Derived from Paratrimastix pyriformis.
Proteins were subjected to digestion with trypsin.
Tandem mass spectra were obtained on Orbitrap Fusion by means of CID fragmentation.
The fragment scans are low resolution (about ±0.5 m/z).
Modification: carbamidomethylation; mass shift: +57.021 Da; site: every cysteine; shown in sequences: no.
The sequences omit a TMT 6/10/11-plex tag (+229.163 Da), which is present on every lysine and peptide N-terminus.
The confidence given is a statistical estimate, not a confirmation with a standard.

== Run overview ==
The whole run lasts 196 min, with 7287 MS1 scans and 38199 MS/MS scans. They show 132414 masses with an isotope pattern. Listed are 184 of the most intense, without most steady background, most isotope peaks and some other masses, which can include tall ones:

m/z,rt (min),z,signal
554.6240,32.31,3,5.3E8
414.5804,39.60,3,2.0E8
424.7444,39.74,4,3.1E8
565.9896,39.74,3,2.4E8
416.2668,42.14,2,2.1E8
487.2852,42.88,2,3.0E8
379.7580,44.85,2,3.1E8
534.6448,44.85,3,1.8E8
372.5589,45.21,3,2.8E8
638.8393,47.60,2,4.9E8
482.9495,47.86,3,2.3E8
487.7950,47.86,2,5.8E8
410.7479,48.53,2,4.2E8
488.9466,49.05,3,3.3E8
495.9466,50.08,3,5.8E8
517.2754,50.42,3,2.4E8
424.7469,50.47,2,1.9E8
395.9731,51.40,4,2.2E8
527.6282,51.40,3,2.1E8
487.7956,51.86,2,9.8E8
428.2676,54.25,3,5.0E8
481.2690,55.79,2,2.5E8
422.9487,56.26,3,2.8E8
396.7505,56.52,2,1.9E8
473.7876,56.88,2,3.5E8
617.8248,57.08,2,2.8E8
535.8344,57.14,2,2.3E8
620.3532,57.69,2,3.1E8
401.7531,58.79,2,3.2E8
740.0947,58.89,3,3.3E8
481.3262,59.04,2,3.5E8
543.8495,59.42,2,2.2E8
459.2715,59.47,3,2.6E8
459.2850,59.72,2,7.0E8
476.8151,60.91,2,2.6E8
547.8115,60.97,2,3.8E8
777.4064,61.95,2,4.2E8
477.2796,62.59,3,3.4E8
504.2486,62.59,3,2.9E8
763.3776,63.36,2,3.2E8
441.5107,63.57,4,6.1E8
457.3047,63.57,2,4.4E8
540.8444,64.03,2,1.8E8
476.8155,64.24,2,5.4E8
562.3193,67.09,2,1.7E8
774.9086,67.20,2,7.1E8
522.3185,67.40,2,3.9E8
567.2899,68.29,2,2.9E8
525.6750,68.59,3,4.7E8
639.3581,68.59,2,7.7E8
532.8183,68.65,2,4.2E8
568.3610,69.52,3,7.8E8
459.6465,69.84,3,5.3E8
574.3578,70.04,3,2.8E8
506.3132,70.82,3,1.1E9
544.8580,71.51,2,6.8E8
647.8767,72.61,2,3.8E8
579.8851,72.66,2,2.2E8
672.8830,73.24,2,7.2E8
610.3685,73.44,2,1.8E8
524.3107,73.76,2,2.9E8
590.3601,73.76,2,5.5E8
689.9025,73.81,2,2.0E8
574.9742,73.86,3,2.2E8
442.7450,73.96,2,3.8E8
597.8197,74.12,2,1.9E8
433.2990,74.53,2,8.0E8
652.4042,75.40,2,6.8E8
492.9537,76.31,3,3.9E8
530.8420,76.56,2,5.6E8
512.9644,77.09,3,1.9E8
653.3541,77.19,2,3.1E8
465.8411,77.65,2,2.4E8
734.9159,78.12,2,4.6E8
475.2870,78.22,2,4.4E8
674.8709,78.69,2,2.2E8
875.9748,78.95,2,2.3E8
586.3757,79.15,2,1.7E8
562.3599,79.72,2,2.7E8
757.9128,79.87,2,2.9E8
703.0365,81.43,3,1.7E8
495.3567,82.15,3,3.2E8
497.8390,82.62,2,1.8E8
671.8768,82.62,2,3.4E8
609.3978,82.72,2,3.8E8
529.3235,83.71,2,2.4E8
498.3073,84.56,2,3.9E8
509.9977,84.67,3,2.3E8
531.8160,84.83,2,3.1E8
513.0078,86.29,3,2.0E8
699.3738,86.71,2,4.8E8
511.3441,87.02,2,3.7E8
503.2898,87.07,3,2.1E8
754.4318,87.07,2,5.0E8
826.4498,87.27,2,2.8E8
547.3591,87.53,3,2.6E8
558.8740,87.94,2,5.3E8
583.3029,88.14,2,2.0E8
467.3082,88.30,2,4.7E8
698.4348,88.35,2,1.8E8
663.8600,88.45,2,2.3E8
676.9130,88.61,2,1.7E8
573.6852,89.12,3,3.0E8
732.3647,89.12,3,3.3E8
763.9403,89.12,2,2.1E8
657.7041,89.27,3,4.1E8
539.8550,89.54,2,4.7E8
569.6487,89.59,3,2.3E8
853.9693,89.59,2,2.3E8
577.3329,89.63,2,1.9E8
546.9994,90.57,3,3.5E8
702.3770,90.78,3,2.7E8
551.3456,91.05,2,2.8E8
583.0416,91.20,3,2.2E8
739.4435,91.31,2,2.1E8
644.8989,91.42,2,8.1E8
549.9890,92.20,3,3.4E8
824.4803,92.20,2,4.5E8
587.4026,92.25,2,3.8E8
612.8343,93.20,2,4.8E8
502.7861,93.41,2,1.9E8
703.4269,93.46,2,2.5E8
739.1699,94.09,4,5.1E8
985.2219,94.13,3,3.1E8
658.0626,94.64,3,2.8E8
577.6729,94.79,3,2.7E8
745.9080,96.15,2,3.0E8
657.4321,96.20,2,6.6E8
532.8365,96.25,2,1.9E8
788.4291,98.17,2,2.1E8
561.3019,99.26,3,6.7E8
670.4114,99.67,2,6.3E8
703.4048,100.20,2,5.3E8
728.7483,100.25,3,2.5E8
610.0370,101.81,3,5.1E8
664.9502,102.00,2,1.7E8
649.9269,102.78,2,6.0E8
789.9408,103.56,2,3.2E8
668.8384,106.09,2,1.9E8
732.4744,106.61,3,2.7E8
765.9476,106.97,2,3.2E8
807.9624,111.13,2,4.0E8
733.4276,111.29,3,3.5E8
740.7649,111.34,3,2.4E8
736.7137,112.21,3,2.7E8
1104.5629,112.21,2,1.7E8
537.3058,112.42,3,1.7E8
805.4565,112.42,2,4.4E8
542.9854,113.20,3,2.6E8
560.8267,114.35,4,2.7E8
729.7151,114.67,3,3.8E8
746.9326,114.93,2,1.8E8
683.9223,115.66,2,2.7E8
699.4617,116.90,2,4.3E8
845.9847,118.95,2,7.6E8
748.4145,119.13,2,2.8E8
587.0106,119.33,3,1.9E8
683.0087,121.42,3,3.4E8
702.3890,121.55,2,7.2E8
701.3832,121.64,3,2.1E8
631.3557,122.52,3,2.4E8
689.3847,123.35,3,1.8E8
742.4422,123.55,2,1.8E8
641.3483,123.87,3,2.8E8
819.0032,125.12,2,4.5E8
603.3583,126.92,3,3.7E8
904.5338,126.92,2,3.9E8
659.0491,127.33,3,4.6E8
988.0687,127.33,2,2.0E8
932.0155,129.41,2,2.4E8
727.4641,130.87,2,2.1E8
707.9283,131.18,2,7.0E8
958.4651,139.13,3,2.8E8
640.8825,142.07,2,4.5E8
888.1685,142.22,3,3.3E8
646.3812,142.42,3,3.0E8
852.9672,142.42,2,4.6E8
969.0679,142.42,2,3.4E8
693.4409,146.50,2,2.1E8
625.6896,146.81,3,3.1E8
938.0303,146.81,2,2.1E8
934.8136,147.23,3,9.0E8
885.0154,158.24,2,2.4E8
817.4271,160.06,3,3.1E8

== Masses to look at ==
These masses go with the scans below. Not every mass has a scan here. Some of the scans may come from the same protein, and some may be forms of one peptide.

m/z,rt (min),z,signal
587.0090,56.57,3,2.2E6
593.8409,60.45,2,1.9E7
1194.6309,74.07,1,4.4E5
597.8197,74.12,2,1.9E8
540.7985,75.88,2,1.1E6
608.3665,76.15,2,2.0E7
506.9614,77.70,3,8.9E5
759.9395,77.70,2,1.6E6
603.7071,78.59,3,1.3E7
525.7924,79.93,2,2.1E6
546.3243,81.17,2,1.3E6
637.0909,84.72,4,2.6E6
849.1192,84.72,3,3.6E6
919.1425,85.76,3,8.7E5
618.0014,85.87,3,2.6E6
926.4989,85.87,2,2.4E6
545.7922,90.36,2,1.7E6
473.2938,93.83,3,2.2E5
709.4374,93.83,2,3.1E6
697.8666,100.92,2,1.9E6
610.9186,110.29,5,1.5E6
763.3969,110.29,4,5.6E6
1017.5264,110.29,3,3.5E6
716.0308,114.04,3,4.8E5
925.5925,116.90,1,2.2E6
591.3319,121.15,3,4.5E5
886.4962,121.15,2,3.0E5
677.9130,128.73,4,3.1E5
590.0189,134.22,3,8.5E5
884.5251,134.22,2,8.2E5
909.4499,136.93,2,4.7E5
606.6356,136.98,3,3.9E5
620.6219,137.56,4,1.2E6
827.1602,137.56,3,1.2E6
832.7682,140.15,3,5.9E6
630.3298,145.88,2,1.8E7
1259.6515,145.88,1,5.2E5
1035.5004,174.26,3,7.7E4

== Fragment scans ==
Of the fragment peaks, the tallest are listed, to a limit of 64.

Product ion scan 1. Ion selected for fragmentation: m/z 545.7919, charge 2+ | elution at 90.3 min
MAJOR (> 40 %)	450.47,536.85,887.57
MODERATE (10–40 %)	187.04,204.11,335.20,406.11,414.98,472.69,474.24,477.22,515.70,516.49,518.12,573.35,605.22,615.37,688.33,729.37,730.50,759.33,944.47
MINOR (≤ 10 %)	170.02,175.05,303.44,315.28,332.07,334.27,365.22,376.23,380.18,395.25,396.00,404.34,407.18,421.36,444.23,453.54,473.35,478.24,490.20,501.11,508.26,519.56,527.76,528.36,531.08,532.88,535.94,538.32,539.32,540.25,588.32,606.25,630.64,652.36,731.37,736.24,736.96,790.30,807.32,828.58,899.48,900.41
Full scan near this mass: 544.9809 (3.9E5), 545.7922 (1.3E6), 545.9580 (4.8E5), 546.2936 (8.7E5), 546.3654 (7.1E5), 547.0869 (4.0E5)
ID: LMVDAQGQ (0.99)
From: Nucleolin S homeolog (PAPYR_8034, A0ABQ8UBH7)
Explained peaks:
187.04,y2-NH3
204.11,y2
315.28,a1
332.07,y3
474.24,b2
501.11,y5-NH3
518.12,y5
536.85,precursor-H2O 2+
573.35,b3
688.33,b4
759.33,b5
887.57,b6
944.47,b7

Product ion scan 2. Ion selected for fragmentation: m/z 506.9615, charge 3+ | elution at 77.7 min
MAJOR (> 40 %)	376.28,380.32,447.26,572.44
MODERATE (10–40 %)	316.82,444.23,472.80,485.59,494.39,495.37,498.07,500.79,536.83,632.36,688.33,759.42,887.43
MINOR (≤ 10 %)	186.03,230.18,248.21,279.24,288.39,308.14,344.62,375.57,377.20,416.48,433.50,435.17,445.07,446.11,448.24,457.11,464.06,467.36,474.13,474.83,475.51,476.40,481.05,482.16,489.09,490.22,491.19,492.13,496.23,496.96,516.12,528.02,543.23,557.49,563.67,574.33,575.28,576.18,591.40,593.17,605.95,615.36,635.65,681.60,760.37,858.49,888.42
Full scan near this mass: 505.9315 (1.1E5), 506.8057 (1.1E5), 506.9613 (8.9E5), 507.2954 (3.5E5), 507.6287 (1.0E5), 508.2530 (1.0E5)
Relative to scan 1, this peptide measures about 428.29 Da heavier. Recurring here: that scan's b4, b5 and b6. Shifted by that mass: that scan's y2 to 632.36 (y4 here).
ID: LMVDAQGQAK (0.99)
From: Nucleolin S homeolog (PAPYR_8034, A0ABQ8UBH7)
Explained peaks:
288.39,y3 2+
316.82,y4 2+
376.28,y1
377.20,y1 M+1
380.32,b5 2+
444.23,b6 2+
447.26,y2
448.24,y2 M+1
472.80,b7 2+
536.83,b8 2+
572.44,b9 2+
575.28,y3
576.18,y3 M+1
615.36,y4-NH3
632.36,y4
688.33,b4
759.42,b5
887.43,b6
888.42,b6 M+1

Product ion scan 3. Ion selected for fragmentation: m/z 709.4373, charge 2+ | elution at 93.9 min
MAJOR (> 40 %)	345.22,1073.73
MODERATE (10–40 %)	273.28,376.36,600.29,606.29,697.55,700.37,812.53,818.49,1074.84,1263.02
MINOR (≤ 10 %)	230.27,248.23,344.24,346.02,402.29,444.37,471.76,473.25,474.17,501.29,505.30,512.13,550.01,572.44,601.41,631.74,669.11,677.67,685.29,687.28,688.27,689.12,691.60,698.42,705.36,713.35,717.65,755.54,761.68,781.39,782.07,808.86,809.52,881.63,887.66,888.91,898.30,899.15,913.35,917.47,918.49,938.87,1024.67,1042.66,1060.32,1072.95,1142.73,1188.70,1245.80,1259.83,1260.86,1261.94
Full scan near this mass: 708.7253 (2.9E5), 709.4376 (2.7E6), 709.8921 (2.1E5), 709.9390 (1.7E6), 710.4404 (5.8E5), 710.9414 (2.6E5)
ID: N(+0.98)GVVLVTEK (0.98)
From: Proteasome subunit alpha type (PAPYR_948, A0ABQ8UUW4)
Explained peaks:
345.22,b1
376.36,y1
402.29,b2
473.25,a3
501.29,b3
505.30,y2
572.44,a4
600.29,b4
601.41,b4 M+1
606.29,y3
687.28,y4-H2O
700.37,precursor-H2O 2+
713.35,b5
812.53,b6
818.49,y5
917.47,y6
918.49,y6 M+1
1024.67,b8-H2O
1042.66,b8
1073.73,y8
1074.84,y8 M+1

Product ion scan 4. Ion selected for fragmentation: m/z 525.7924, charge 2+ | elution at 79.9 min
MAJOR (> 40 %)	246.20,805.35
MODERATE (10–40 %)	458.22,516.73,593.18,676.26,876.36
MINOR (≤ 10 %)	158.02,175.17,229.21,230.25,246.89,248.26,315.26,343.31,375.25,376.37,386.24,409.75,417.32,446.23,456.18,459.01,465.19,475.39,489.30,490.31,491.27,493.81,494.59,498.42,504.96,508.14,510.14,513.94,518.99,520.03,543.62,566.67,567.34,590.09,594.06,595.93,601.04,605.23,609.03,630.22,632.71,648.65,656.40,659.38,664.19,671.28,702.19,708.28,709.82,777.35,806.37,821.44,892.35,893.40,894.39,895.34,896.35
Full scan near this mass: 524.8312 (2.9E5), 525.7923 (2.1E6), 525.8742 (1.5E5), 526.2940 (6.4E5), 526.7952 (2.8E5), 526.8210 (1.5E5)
ID: LDFAEAR (0.99)
From: Nucleolin S homeolog (PAPYR_8034, A0ABQ8UBH7)
Explained peaks:
158.02,y1-NH3
175.17,y1
246.20,y2
343.31,b1
375.25,y3
458.22,b2
516.73,precursor-H2O 2+
593.18,y5
594.06,y5 M+1
605.23,b3
676.26,b4
708.28,y6
805.35,b5
806.37,b5 M+1
876.36,b6

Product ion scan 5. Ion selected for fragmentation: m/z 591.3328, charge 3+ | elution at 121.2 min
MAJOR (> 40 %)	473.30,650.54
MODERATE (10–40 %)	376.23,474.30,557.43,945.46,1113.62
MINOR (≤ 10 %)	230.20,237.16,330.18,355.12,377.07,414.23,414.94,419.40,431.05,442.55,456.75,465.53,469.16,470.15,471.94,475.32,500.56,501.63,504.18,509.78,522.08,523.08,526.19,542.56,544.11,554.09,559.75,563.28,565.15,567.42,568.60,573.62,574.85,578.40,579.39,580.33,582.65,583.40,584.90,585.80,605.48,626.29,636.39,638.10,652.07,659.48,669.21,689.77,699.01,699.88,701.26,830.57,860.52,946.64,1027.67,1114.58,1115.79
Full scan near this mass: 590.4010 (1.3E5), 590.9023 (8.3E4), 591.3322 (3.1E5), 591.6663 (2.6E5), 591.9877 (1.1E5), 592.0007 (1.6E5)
ID: GGMLLEDPAWPK (0.99)
From: Beta-glucosidase 4 (PAPYR_3664, A0ABQ8URW1)
Explained peaks:
376.23,y1
377.07,y1 M+1
414.23,y5 2+
471.94,y6 2+
473.30,y2
474.30,y2 M+1
557.43,b9 2+
650.54,b10 2+
659.48,y3
830.57,b6
945.46,b7
946.64,b7 M+1
1113.62,b9
1114.58,b9 M+1

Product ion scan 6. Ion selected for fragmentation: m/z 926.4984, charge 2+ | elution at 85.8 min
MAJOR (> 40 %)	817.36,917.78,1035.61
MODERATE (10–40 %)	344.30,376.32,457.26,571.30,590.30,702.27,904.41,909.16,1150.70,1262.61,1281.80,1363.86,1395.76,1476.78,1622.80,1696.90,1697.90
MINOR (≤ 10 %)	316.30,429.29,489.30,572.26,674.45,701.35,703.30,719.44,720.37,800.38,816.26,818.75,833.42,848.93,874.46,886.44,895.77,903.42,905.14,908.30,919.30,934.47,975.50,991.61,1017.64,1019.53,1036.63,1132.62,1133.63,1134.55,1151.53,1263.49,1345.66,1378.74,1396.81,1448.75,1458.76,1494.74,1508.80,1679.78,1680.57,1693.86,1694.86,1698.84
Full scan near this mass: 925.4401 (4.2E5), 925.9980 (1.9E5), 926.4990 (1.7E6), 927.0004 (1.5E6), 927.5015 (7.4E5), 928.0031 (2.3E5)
ID: NLNMDTTNETLK (0.99)
From: RRM domain-containing protein (PAPYR_407, A0ABQ8UXG9)
Explained peaks:
316.30,a1
344.30,b1
376.32,y1
429.29,a2
457.26,b2
489.30,y2
571.30,b3
572.26,b3 M+1
590.30,y3
674.45,a4
701.35,y4-H2O
702.27,b4
703.30,b4 M+1
719.44,y4
720.37,y4 M+1
800.38,b5-NH3
817.36,b5
833.42,y5
917.78,precursor-H2O 2+
934.47,y6
991.61,a7
1017.64,y7-H2O
1019.53,b7
1035.61,y7
1036.63,y7 M+1
1132.62,y8-H2O
1133.63,b8
1134.55,b8 M+1
1150.70,y8
1151.53,y8 M+1
1262.61,b9
1263.49,b9 M+1
1281.80,y9
1345.66,b10-H2O
1363.86,b10
1378.74,y10-NH3
1395.76,y10
1396.81,y10 M+1
1448.75,a11
1458.76,b11-H2O
1476.78,b11
1508.80,y11

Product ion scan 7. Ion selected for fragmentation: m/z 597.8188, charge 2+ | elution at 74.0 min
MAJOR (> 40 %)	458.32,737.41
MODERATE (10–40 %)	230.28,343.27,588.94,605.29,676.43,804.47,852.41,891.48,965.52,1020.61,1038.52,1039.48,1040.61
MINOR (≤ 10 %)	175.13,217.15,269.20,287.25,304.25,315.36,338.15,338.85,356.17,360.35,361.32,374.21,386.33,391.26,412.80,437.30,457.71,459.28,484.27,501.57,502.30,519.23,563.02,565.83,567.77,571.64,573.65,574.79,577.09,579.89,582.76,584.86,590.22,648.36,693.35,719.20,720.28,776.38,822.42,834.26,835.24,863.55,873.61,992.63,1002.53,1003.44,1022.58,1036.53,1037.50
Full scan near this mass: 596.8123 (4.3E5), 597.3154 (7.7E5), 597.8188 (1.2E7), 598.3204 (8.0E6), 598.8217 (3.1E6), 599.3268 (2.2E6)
ID: LDFAQSER (0.99)
From: Nucleolin S homeolog (PAPYR_8034, A0ABQ8UBH7)
Explained peaks:
175.13,y1
315.36,a1
343.27,b1
374.21,y3-NH3
391.26,y3
458.32,b2
459.28,b2 M+1
519.23,y4
588.94,precursor-H2O 2+
590.22,y5
605.29,b3
676.43,b4
720.28,y6-NH3
737.41,y6
804.47,b5
852.41,y7
873.61,b6-H2O
891.48,b6
992.63,a7
1002.53,b7-H2O
1020.61,b7

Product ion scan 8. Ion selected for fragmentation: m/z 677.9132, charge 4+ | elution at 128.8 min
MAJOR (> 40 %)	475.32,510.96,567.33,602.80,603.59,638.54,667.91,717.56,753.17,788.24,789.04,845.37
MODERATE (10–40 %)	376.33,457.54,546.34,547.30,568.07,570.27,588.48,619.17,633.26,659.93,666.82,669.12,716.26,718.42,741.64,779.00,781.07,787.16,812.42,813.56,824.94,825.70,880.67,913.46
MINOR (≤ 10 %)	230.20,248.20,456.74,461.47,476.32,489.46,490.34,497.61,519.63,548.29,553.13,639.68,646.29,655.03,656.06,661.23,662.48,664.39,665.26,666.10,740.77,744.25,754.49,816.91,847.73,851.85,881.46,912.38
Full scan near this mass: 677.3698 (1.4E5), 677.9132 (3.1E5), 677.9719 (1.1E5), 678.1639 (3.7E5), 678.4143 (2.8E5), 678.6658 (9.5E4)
ID: LVQIEHALAAVGSGGTSLGIKAR as its M+2 isotope (0.90)
From: Proteasome subunit alpha type (PAPYR_948, A0ABQ8UUW4)
Explained peaks:
475.32,b6 2+
510.96,b7 2+
567.33,b8 2+
570.27,b3
602.80,b9 2+
638.54,y11 2+ or b10 2+
666.82,y12 2+
788.24,b14 2+
812.42,b5
813.56,b5 M+1
816.91,b15 2+

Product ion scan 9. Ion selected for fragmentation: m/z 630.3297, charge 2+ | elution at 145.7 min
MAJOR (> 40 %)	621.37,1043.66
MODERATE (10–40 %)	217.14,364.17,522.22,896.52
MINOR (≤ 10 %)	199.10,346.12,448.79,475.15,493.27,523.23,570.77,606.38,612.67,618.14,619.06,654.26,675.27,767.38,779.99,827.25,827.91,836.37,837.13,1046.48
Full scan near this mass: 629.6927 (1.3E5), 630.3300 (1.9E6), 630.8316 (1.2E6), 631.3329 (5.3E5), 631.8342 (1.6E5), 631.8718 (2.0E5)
ID: GFGYIEFPT (0.99)
From: Nucleolin S homeolog (PAPYR_8034, A0ABQ8UBH7)
Explained peaks:
217.14,y2
364.17,y3
493.27,y4
621.37,precursor-H2O 2+
654.26,b4
767.38,b5
896.52,b6
1043.66,b7

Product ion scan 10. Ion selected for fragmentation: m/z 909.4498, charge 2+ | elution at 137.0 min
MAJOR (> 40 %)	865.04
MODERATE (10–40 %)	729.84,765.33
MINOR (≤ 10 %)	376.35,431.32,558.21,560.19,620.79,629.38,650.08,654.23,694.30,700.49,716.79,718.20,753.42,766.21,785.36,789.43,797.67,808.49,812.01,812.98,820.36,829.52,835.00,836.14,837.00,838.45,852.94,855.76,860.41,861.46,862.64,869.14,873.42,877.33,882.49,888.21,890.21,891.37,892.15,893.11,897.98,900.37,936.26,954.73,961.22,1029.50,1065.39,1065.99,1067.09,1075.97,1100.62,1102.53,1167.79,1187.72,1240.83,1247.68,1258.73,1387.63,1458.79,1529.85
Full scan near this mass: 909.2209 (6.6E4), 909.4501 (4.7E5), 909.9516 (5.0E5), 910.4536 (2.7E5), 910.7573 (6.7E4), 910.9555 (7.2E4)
ID: GFGYVEFASAEAAQAA (0.90)
From: Nucleolin S homeolog (PAPYR_8034, A0ABQ8UBH7)
Explained peaks:
753.42,b5
882.49,b6
1029.50,b7
1100.62,b8
1187.72,b9
1258.73,b10
1387.63,b11
1458.79,b12
1529.85,b13

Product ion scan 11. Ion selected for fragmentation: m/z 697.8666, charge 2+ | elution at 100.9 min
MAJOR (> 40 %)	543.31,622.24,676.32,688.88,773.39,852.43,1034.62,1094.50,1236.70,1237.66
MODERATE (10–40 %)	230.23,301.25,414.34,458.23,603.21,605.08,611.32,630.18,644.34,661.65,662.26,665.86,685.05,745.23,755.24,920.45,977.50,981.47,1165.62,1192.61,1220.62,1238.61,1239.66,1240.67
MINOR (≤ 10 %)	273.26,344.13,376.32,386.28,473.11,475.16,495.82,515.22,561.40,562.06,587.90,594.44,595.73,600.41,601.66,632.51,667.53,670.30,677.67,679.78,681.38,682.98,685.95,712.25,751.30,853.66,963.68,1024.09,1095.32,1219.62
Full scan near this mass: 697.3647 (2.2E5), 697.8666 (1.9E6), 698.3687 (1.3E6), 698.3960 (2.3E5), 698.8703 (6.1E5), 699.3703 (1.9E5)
ID: ALETEFGGWR (0.99)
From: Beta-glucosidase 4 (PAPYR_3664, A0ABQ8URW1)
Explained peaks:
273.26,a1
301.25,b1
344.13,y2-NH3
376.32,y6 2+
386.28,a2
414.34,b2
458.23,y4-NH3
475.16,y4
515.22,a3
543.31,b3
622.24,y5
644.34,b4
688.88,precursor-H2O 2+
751.30,y6
773.39,b5
852.43,y7
920.45,b6
977.50,b7
981.47,y8
1034.62,b8
1094.50,y9
1095.32,y9 M+1
1192.61,a9
1220.62,b9

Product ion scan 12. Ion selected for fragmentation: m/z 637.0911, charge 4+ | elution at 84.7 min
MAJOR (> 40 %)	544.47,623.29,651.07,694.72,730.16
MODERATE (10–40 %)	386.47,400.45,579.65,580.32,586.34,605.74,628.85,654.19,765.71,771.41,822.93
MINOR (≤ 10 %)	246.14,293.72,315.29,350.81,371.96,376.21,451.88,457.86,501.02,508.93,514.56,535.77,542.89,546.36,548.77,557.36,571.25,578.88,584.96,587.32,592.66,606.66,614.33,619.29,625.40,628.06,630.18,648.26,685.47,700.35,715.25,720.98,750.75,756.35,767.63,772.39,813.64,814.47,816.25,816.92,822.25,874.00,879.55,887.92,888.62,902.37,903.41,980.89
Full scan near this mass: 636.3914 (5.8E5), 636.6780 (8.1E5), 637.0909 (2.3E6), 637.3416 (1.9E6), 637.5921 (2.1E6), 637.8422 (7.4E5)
ID: EAAQAAMNAASGSEIDGRPIK (0.99)
From: Nucleolin S homeolog (PAPYR_8034, A0ABQ8UBH7)
Explained peaks:
350.81,b5 2+
376.21,y1
400.45,y5 2+
514.56,y7 2+
544.47,b9 2+
579.65,b10 2+
586.34,y3
587.32,y3 M+1
623.29,b11 2+
651.07,y10 2+
694.72,y11 2+
700.35,b5
730.16,y12 2+
765.71,y13 2+
771.41,b6
772.39,b6 M+1
822.93,y14 2+
874.00,b16 2+
887.92,y15 2+

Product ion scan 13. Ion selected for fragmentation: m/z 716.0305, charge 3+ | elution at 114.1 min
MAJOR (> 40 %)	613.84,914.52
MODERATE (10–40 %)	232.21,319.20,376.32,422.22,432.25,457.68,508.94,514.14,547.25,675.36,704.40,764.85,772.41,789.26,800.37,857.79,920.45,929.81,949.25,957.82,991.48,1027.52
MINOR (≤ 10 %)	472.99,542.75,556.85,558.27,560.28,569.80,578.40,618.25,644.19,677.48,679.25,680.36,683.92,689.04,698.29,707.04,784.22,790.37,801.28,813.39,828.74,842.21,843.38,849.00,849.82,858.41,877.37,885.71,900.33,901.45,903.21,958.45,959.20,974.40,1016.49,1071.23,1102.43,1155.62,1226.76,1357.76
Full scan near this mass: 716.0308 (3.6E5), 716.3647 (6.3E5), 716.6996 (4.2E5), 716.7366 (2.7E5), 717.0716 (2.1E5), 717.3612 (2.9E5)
ID: VEDAQAALQAMNGADISGR (0.99)
From: Nucleolin S homeolog (PAPYR_8034, A0ABQ8UBH7)
Explained peaks:
232.21,y2
319.20,y3
422.22,b6 2+
432.25,y4
457.68,b7 2+
547.25,y5
560.28,y11 2+
578.40,b9 2+
613.84,b10 2+
618.25,y6
675.36,y7
764.85,b13 2+
772.41,b5
789.26,y8
790.37,y8 M+1
800.37,b14 2+
843.38,b6
849.00,b15-H2O 2+
857.79,b15 2+
914.52,b7 or b16 2+
920.45,y9
949.25,b17-H2O 2+
957.82,b17 2+
991.48,y10
1027.52,b8
1155.62,b9
1226.76,b10
1357.76,b11

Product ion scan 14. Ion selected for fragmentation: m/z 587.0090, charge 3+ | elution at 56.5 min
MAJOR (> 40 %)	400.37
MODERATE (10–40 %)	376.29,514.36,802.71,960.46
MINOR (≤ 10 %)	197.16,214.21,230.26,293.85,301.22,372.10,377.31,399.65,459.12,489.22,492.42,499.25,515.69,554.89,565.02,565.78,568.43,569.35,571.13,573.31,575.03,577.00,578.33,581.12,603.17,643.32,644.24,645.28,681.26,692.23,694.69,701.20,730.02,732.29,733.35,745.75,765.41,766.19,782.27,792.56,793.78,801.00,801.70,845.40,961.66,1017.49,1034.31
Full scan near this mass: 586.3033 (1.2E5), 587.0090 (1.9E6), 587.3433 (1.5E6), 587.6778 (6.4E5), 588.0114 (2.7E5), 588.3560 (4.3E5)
Compared with scan 12, this peptide measures about 786.33 Da lighter. Shared peaks include scan 12's y1, y5 2+, y7 2+ and y12 2+.
ID: AASGSEIDGRPIK (0.99)
From: Nucleolin S homeolog (PAPYR_8034, A0ABQ8UBH7)
Explained peaks:
293.85,y3 2+
301.22,b1
376.29,y1
377.31,y1 M+1
400.37,y5 2+
489.22,y2
514.36,y7 2+
581.12,precursor-H2O 3+
730.02,y12 2+
732.29,b6
733.35,b6 M+1
845.40,b7
960.46,b8
961.66,b8 M+1
1017.49,b9

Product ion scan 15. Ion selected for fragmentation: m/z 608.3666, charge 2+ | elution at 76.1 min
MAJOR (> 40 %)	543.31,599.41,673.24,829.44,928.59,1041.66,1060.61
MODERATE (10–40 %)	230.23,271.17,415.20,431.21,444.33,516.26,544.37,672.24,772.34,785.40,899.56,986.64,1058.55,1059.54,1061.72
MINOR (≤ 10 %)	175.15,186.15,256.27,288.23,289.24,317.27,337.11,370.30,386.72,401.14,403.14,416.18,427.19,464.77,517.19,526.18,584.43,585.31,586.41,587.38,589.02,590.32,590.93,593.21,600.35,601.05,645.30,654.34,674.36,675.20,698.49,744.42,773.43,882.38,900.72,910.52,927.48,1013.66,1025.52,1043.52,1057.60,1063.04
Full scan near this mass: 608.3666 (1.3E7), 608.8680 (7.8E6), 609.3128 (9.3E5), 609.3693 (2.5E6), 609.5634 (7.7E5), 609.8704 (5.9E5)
ID: SNIEVGVIR (0.99)
From: Proteasome subunit alpha type (PAPYR_948, A0ABQ8UUW4)
Explained peaks:
175.15,y1
271.17,y2-NH3
288.23,y2
317.27,b1
403.14,a2
427.19,y4-NH3
431.21,b2
444.33,y4
516.26,a3
543.31,y5
599.41,precursor-H2O 2+
645.30,a4
672.24,y6
673.24,b4
674.36,b4 M+1
744.42,a5
772.34,b5
773.43,b5 M+1
785.40,y7
829.44,b6
882.38,y8-NH3
899.56,y8
900.72,y8 M+1
910.52,b7-H2O
928.59,b7
1013.66,a8
1041.66,b8

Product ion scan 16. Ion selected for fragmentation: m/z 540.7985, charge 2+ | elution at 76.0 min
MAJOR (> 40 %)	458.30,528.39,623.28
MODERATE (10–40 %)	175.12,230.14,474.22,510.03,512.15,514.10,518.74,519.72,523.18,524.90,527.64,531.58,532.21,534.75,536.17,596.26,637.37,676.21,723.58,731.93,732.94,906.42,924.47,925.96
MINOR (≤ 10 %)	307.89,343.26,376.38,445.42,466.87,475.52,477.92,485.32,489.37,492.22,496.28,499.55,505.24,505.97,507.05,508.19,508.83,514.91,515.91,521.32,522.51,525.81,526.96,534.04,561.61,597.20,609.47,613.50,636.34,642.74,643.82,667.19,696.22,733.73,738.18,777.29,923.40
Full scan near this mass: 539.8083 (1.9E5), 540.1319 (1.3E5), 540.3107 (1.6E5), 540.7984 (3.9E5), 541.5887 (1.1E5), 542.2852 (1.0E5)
ID: IDFATER (0.90)
From: Nucleolin S homeolog (PAPYR_8034, A0ABQ8UBH7)
Explained peaks:
175.12,y1
343.26,b1
458.30,b2
531.58,precursor-H2O 2+
623.28,y5
676.21,b4
738.18,y6
777.29,b5
906.42,b6

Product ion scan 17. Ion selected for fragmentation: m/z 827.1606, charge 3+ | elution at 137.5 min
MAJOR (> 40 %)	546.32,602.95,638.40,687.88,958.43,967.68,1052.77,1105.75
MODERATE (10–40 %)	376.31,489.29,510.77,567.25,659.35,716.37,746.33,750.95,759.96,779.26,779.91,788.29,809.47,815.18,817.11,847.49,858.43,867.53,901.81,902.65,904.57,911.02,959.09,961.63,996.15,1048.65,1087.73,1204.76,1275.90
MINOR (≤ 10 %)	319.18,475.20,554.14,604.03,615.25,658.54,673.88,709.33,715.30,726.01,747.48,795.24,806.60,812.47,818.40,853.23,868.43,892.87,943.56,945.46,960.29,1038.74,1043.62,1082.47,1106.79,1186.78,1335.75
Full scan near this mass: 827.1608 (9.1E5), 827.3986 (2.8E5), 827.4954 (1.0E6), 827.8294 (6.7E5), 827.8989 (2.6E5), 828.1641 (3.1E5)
ID: LVQIEHALAAVGSGGTSLGIK (0.99)
From: Proteasome subunit alpha type (PAPYR_948, A0ABQ8UUW4)
Explained peaks:
376.31,y1
475.20,b6 2+
489.29,y2
510.77,b7 2+
546.32,y3
567.25,b8 2+
602.95,y11 2+ or b9 2+
638.40,y12 2+ or b10 2+
659.35,y4
673.88,y13 2+
687.88,b11 2+
716.37,b12 2+
746.33,y5
747.48,y5 M+1
750.95,b13-H2O 2+
759.96,b13 2+
779.91,b14-NH3 2+ or b14-H2O 2+
788.29,b14 2+
812.47,b5
817.11,b15 2+
847.49,y6
858.43,b16-H2O 2+
867.53,b16 2+
904.57,y7
911.02,b17 2+
943.56,y8-H2O
961.63,y8
967.68,b18 2+
996.15,b19 2+
1043.62,b20-H2O 2+
1048.65,y9
1052.77,b20 2+
1105.75,y10
1106.79,y10 M+1
1204.76,y11 or b9
1275.90,y12 or b10

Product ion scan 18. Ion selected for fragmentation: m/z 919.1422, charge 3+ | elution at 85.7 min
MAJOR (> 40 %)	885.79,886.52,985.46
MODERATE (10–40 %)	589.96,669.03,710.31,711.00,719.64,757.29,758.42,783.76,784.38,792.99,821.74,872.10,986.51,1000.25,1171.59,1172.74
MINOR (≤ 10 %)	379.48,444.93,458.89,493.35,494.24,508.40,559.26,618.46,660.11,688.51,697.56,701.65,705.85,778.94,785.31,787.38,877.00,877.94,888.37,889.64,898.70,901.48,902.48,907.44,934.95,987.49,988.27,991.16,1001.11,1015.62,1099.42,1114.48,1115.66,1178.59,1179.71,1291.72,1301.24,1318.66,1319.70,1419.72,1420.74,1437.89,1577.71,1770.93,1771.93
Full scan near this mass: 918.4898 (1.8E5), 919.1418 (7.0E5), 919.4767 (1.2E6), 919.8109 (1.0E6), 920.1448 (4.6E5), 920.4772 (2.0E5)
ID: KEAEVYGTTFGEPMPTGQQAR (0.99)
From: Proteasome subunit alpha type (PAPYR_948, A0ABQ8UUW4)
Explained peaks:
444.93,y8 2+
458.89,b4 2+
493.35,y9 2+
508.40,b5 2+
559.26,y5
589.96,b6 2+
618.46,b7 2+
669.03,b8 2+
688.51,a2
710.31,y13 2+
719.64,b9 2+
757.29,y7
758.42,y7 M+1
784.38,b10-NH3 2+ or b10-H2O 2+
787.38,b3
792.99,b10 2+
821.74,b11 2+
877.00,b12-H2O 2+
885.79,b12 2+
888.37,y8
985.46,y9
986.51,y9 M+1
991.16,b14-H2O 2+
1000.25,b14 2+
1015.62,b5
1114.48,y10
1115.66,y10 M+1
1171.59,y11
1172.74,y11 M+1
1178.59,b6
1179.71,b6 M+1
1319.70,b8-NH3
1437.89,b9
1577.71,y15
1770.93,b12
1771.93,b12 M+1

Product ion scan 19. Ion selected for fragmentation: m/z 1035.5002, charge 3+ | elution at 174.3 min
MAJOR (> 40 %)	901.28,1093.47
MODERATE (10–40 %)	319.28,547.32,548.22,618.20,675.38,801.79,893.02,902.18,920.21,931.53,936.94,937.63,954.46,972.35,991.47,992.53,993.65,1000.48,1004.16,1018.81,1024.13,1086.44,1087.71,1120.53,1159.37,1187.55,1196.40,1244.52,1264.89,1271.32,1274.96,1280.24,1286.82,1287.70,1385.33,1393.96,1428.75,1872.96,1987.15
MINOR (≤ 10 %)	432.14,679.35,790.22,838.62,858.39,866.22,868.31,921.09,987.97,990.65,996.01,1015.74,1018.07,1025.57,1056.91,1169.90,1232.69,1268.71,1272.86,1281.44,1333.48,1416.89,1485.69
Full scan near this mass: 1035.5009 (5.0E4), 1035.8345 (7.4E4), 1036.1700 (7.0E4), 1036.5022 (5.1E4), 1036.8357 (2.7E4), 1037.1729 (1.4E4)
ID: GFAYAEFATVEDAQ(+0.98)AALQAMNGADISGR (0.40); else GFAYAEFATVEDAQAALQAMN(+0.98)GADISGR (0.25)
Same sequence; the site is what is uncertain.
From: Nucleolin S homeolog (PAPYR_8034, A0ABQ8UBH7), if the peptide is right
Explained peaks for the leading candidate:
319.28,y3
432.14,y4
547.32,y5
618.20,y6
675.38,y7
866.22,b14 2+
868.31,b6
901.28,b15 2+
920.21,y9
921.09,y9 M+1
936.94,b16 2+
991.47,y10
992.53,y10 M+1
993.65,b17 2+
1015.74,b7
1086.44,b8
1093.47,b19 2+
1187.55,b9
1232.69,y12
1244.52,b22 2+
1268.71,b10-H2O
1286.82,b10
1393.96,b25 2+
1872.96,b16

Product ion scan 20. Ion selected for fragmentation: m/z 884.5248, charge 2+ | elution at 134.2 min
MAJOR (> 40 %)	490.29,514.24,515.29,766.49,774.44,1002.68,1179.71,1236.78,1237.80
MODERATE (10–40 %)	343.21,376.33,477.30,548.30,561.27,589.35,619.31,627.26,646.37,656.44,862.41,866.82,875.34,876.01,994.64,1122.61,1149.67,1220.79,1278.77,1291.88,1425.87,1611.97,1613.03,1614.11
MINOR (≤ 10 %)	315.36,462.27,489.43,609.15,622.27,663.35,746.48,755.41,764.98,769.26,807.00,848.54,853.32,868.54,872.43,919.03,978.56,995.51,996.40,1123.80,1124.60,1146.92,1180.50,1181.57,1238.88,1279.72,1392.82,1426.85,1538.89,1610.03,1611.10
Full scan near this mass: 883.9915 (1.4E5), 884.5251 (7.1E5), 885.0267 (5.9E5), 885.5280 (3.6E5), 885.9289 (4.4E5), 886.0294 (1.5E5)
ID: LFVGQLDFAATK (0.99)
From: Nucleolin S homeolog (PAPYR_8034, A0ABQ8UBH7)
Explained peaks:
315.36,a1
343.21,b1
376.33,y1
462.27,a2
477.30,y2
490.29,b2
548.30,y3
561.27,a3
589.35,b3
619.31,y4
646.37,b4
746.48,a5
766.49,y5
774.44,b5
875.34,precursor-H2O 2+
994.64,y7
995.51,y7 M+1
1002.68,b7
1122.61,y8
1123.80,y8 M+1
1149.67,b8
1179.71,y9
1220.79,b9
1278.77,y10
1279.72,y10 M+1
1291.88,b10
1392.82,b11
1425.87,y11
1426.85,y11 M+1

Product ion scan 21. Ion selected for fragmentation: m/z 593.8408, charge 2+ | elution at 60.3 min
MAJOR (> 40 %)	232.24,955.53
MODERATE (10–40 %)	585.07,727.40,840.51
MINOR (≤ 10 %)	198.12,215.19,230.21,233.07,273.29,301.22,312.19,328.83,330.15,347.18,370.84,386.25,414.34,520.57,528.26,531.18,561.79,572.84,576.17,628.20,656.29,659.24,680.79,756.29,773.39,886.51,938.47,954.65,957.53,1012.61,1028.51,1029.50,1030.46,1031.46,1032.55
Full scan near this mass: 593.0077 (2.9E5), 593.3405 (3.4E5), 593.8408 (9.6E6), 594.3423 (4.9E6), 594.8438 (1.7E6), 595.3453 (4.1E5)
ID: ALNGAAIDGR (0.99)
From: Nucleolin S homeolog (PAPYR_8034, A0ABQ8UBH7)
Explained peaks:
215.19,y2-NH3
232.24,y2
273.29,a1
301.22,b1
347.18,y3
386.25,a2
414.34,b2
528.26,b3
585.07,precursor-H2O 2+
656.29,b5
659.24,y7
727.40,b6
773.39,y8
840.51,b7
886.51,y9
938.47,b8-NH3
955.53,b8
1012.61,b9

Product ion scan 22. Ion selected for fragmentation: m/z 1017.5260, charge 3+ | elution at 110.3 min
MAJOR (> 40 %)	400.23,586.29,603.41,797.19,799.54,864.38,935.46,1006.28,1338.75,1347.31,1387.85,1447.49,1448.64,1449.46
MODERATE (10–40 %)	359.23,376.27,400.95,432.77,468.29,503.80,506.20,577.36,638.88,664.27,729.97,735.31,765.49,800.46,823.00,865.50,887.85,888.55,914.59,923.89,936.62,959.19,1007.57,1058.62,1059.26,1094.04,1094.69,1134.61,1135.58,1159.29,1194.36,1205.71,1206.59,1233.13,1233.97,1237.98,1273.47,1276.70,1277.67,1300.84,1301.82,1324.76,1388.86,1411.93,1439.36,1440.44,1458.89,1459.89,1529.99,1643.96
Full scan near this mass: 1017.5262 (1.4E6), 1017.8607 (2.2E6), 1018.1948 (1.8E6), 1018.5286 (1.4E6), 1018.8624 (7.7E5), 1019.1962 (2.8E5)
Relative to scan 12, the neutral mass is about 505.22 Da heavier. Recurring here: scan 12's y1, y3, y5 2+, y13 2+ and y15 2+. Shifted by that mass, divided by the ion's charge: scan 12's b5 to 1205.71 (b10 here), b6 to 1276.70 (b11 here), b9 2+ to 797.19 (b14 2+ here).
ID: EFASAEAAQAAMNAASGSEIDGRPIK (0.99)
From: Nucleolin S homeolog (PAPYR_8034, A0ABQ8UBH7)
Explained peaks:
359.23,b1
376.27,y1
400.23,y5 2+
506.20,b2
577.36,b3
586.29,y3
664.27,b4
729.97,y20 3+ or y12 2+
735.31,b5
765.49,y13 2+
797.19,b14 2+
799.54,y5
800.46,y5 M+1
864.38,b6
865.50,b6 M+1
887.85,y15 2+
914.59,y6
923.89,y16 2+
935.46,b7
936.62,b7 M+1
959.19,y17 2+
1006.28,b8
1058.62,y19 2+
1094.04,y20 2+
1134.61,b9
1135.58,b9 M+1
1194.36,y22 2+
1205.71,b10
1206.59,b10 M+1
1233.13,b23 2+
1237.98,y23 2+
1273.47,y24 2+
1276.70,b11
1277.67,b11 M+1
1300.84,y10
1301.82,y10 M+1
1387.85,y11
1388.86,y11 M+1
1458.89,y12
1459.89,y12 M+1
1529.99,y13
1643.96,y14

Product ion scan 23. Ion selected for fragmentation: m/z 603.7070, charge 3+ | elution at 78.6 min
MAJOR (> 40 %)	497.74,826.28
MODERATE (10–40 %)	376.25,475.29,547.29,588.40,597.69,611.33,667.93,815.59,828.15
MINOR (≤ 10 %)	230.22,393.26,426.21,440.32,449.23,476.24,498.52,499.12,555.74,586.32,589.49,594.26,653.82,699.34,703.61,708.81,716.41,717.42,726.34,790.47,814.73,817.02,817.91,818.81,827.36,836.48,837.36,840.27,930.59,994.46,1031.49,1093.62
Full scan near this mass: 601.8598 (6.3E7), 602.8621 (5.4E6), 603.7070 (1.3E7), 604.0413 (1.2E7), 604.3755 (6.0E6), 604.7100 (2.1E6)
ID: YKEDVQLVK (0.99)
From: Beta-glucosidase 4 (PAPYR_3664, A0ABQ8URW1)
Explained peaks:
376.25,y1
440.32,b3 2+
475.29,y2
476.24,y2 M+1
497.74,b4 2+
547.29,b5 2+
588.40,y3
589.49,y3 M+1
597.69,precursor-H2O 3+
611.33,b6 2+
667.93,b7 2+
699.34,y4-NH3
716.41,y4
717.42,b8 2+
815.59,y5
930.59,y6
1093.62,b5

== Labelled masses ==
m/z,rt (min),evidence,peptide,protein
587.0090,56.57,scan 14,AASGSEIDGRPIK,Nucleolin S homeolog (A0ABQ8UBH7)
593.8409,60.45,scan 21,ALNGAAIDGR,Nucleolin S homeolog (A0ABQ8UBH7)
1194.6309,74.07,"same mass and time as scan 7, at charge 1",LDFAQSER,Nucleolin S homeolog (A0ABQ8UBH7)
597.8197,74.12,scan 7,LDFAQSER,Nucleolin S homeolog (A0ABQ8UBH7)
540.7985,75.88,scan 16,IDFATER,Nucleolin S homeolog (A0ABQ8UBH7)
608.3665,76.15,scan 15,SNIEVGVIR,Proteasome subunit alpha type (A0ABQ8UUW4)
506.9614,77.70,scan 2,LMVDAQGQAK,Nucleolin S homeolog (A0ABQ8UBH7)
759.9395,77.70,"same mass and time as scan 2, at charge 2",LMVDAQGQAK,Nucleolin S homeolog (A0ABQ8UBH7)
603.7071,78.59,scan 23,YKEDVQLVK,Beta-glucosidase 4 (A0ABQ8URW1)
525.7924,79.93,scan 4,LDFAEAR,Nucleolin S homeolog (A0ABQ8UBH7)
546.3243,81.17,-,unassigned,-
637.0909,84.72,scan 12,EAAQAAMNAASGSEIDGRPIK,Nucleolin S homeolog (A0ABQ8UBH7)
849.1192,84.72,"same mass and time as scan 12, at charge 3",EAAQAAMNAASGSEIDGRPIK,Nucleolin S homeolog (A0ABQ8UBH7)
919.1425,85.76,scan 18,KEAEVYGTTFGEPMPTGQQAR,Proteasome subunit alpha type (A0ABQ8UUW4)
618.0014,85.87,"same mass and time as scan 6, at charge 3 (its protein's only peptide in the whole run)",NLNMDTTNETLK,RRM domain-containing protein (A0ABQ8UXG9) (rests on one peptide)
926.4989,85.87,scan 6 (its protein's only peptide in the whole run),NLNMDTTNETLK,RRM domain-containing protein (A0ABQ8UXG9) (rests on one peptide)
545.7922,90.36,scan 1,LMVDAQGQ,Nucleolin S homeolog (A0ABQ8UBH7)
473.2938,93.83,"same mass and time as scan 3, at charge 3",N(+0.98)GVVLVTEK,Proteasome subunit alpha type (A0ABQ8UUW4)
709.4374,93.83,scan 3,N(+0.98)GVVLVTEK,Proteasome subunit alpha type (A0ABQ8UUW4)
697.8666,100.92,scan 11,ALETEFGGWR,Beta-glucosidase 4 (A0ABQ8URW1)
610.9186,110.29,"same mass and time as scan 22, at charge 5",EFASAEAAQAAMNAASGSEIDGRPIK,Nucleolin S homeolog (A0ABQ8UBH7)
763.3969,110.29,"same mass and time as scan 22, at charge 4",EFASAEAAQAAMNAASGSEIDGRPIK,Nucleolin S homeolog (A0ABQ8UBH7)
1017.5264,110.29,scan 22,EFASAEAAQAAMNAASGSEIDGRPIK,Nucleolin S homeolog (A0ABQ8UBH7)
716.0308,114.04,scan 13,VEDAQAALQAMNGADISGR,Nucleolin S homeolog (A0ABQ8UBH7)
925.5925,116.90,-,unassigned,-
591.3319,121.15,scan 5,GGMLLEDPAWPK,Beta-glucosidase 4 (A0ABQ8URW1)
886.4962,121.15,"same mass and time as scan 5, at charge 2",GGMLLEDPAWPK,Beta-glucosidase 4 (A0ABQ8URW1)
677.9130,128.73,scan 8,LVQIEHALAAVGSGGTSLGIKAR as its M+2 isotope,Proteasome subunit alpha type (A0ABQ8UUW4)
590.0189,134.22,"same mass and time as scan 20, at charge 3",LFVGQLDFAATK,Nucleolin S homeolog (A0ABQ8UBH7)
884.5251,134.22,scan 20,LFVGQLDFAATK,Nucleolin S homeolog (A0ABQ8UBH7)
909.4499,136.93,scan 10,GFGYVEFASAEAAQAA,Nucleolin S homeolog (A0ABQ8UBH7)
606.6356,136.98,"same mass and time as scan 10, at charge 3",GFGYVEFASAEAAQAA,Nucleolin S homeolog (A0ABQ8UBH7)
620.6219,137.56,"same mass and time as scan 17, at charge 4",LVQIEHALAAVGSGGTSLGIK,Proteasome subunit alpha type (A0ABQ8UUW4)
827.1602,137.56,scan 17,LVQIEHALAAVGSGGTSLGIK,Proteasome subunit alpha type (A0ABQ8UUW4)
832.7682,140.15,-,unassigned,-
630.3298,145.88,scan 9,GFGYIEFPT,Nucleolin S homeolog (A0ABQ8UBH7)
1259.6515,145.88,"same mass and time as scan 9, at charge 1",GFGYIEFPT,Nucleolin S homeolog (A0ABQ8UBH7)
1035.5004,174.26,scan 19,GFAYAEFATVEDAQ(+0.98)AALQAMNGADISGR (only a guess),"Nucleolin S homeolog (A0ABQ8UBH7), if the peptide is right"

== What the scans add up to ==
- Scans 1, 2, 4, 7, 9, 10, 12, 13, 14, 16, 20, 21 and 22: 13 peptides of Nucleolin S homeolog (PAPYR_8034, A0ABQ8UBH7). These scans cover residues 209-246, 312-330, 334-341, 389-407, 416-425, 429-435 and 458-469 of its 562 residues. Scan 19 may belong here too.
- Scans 3, 8, 15, 17 and 18: 5 peptides of Proteasome subunit alpha type (PAPYR_948, A0ABQ8UUW4). These scans cover residues 19-50, 92-112 and 207-215 of its 237 residues.
- Scans 5, 11 and 23: 3 peptides of Beta-glucosidase 4 (PAPYR_3664, A0ABQ8URW1). These scans cover residues 70-78, 137-146 and 343-354 of its 482 residues.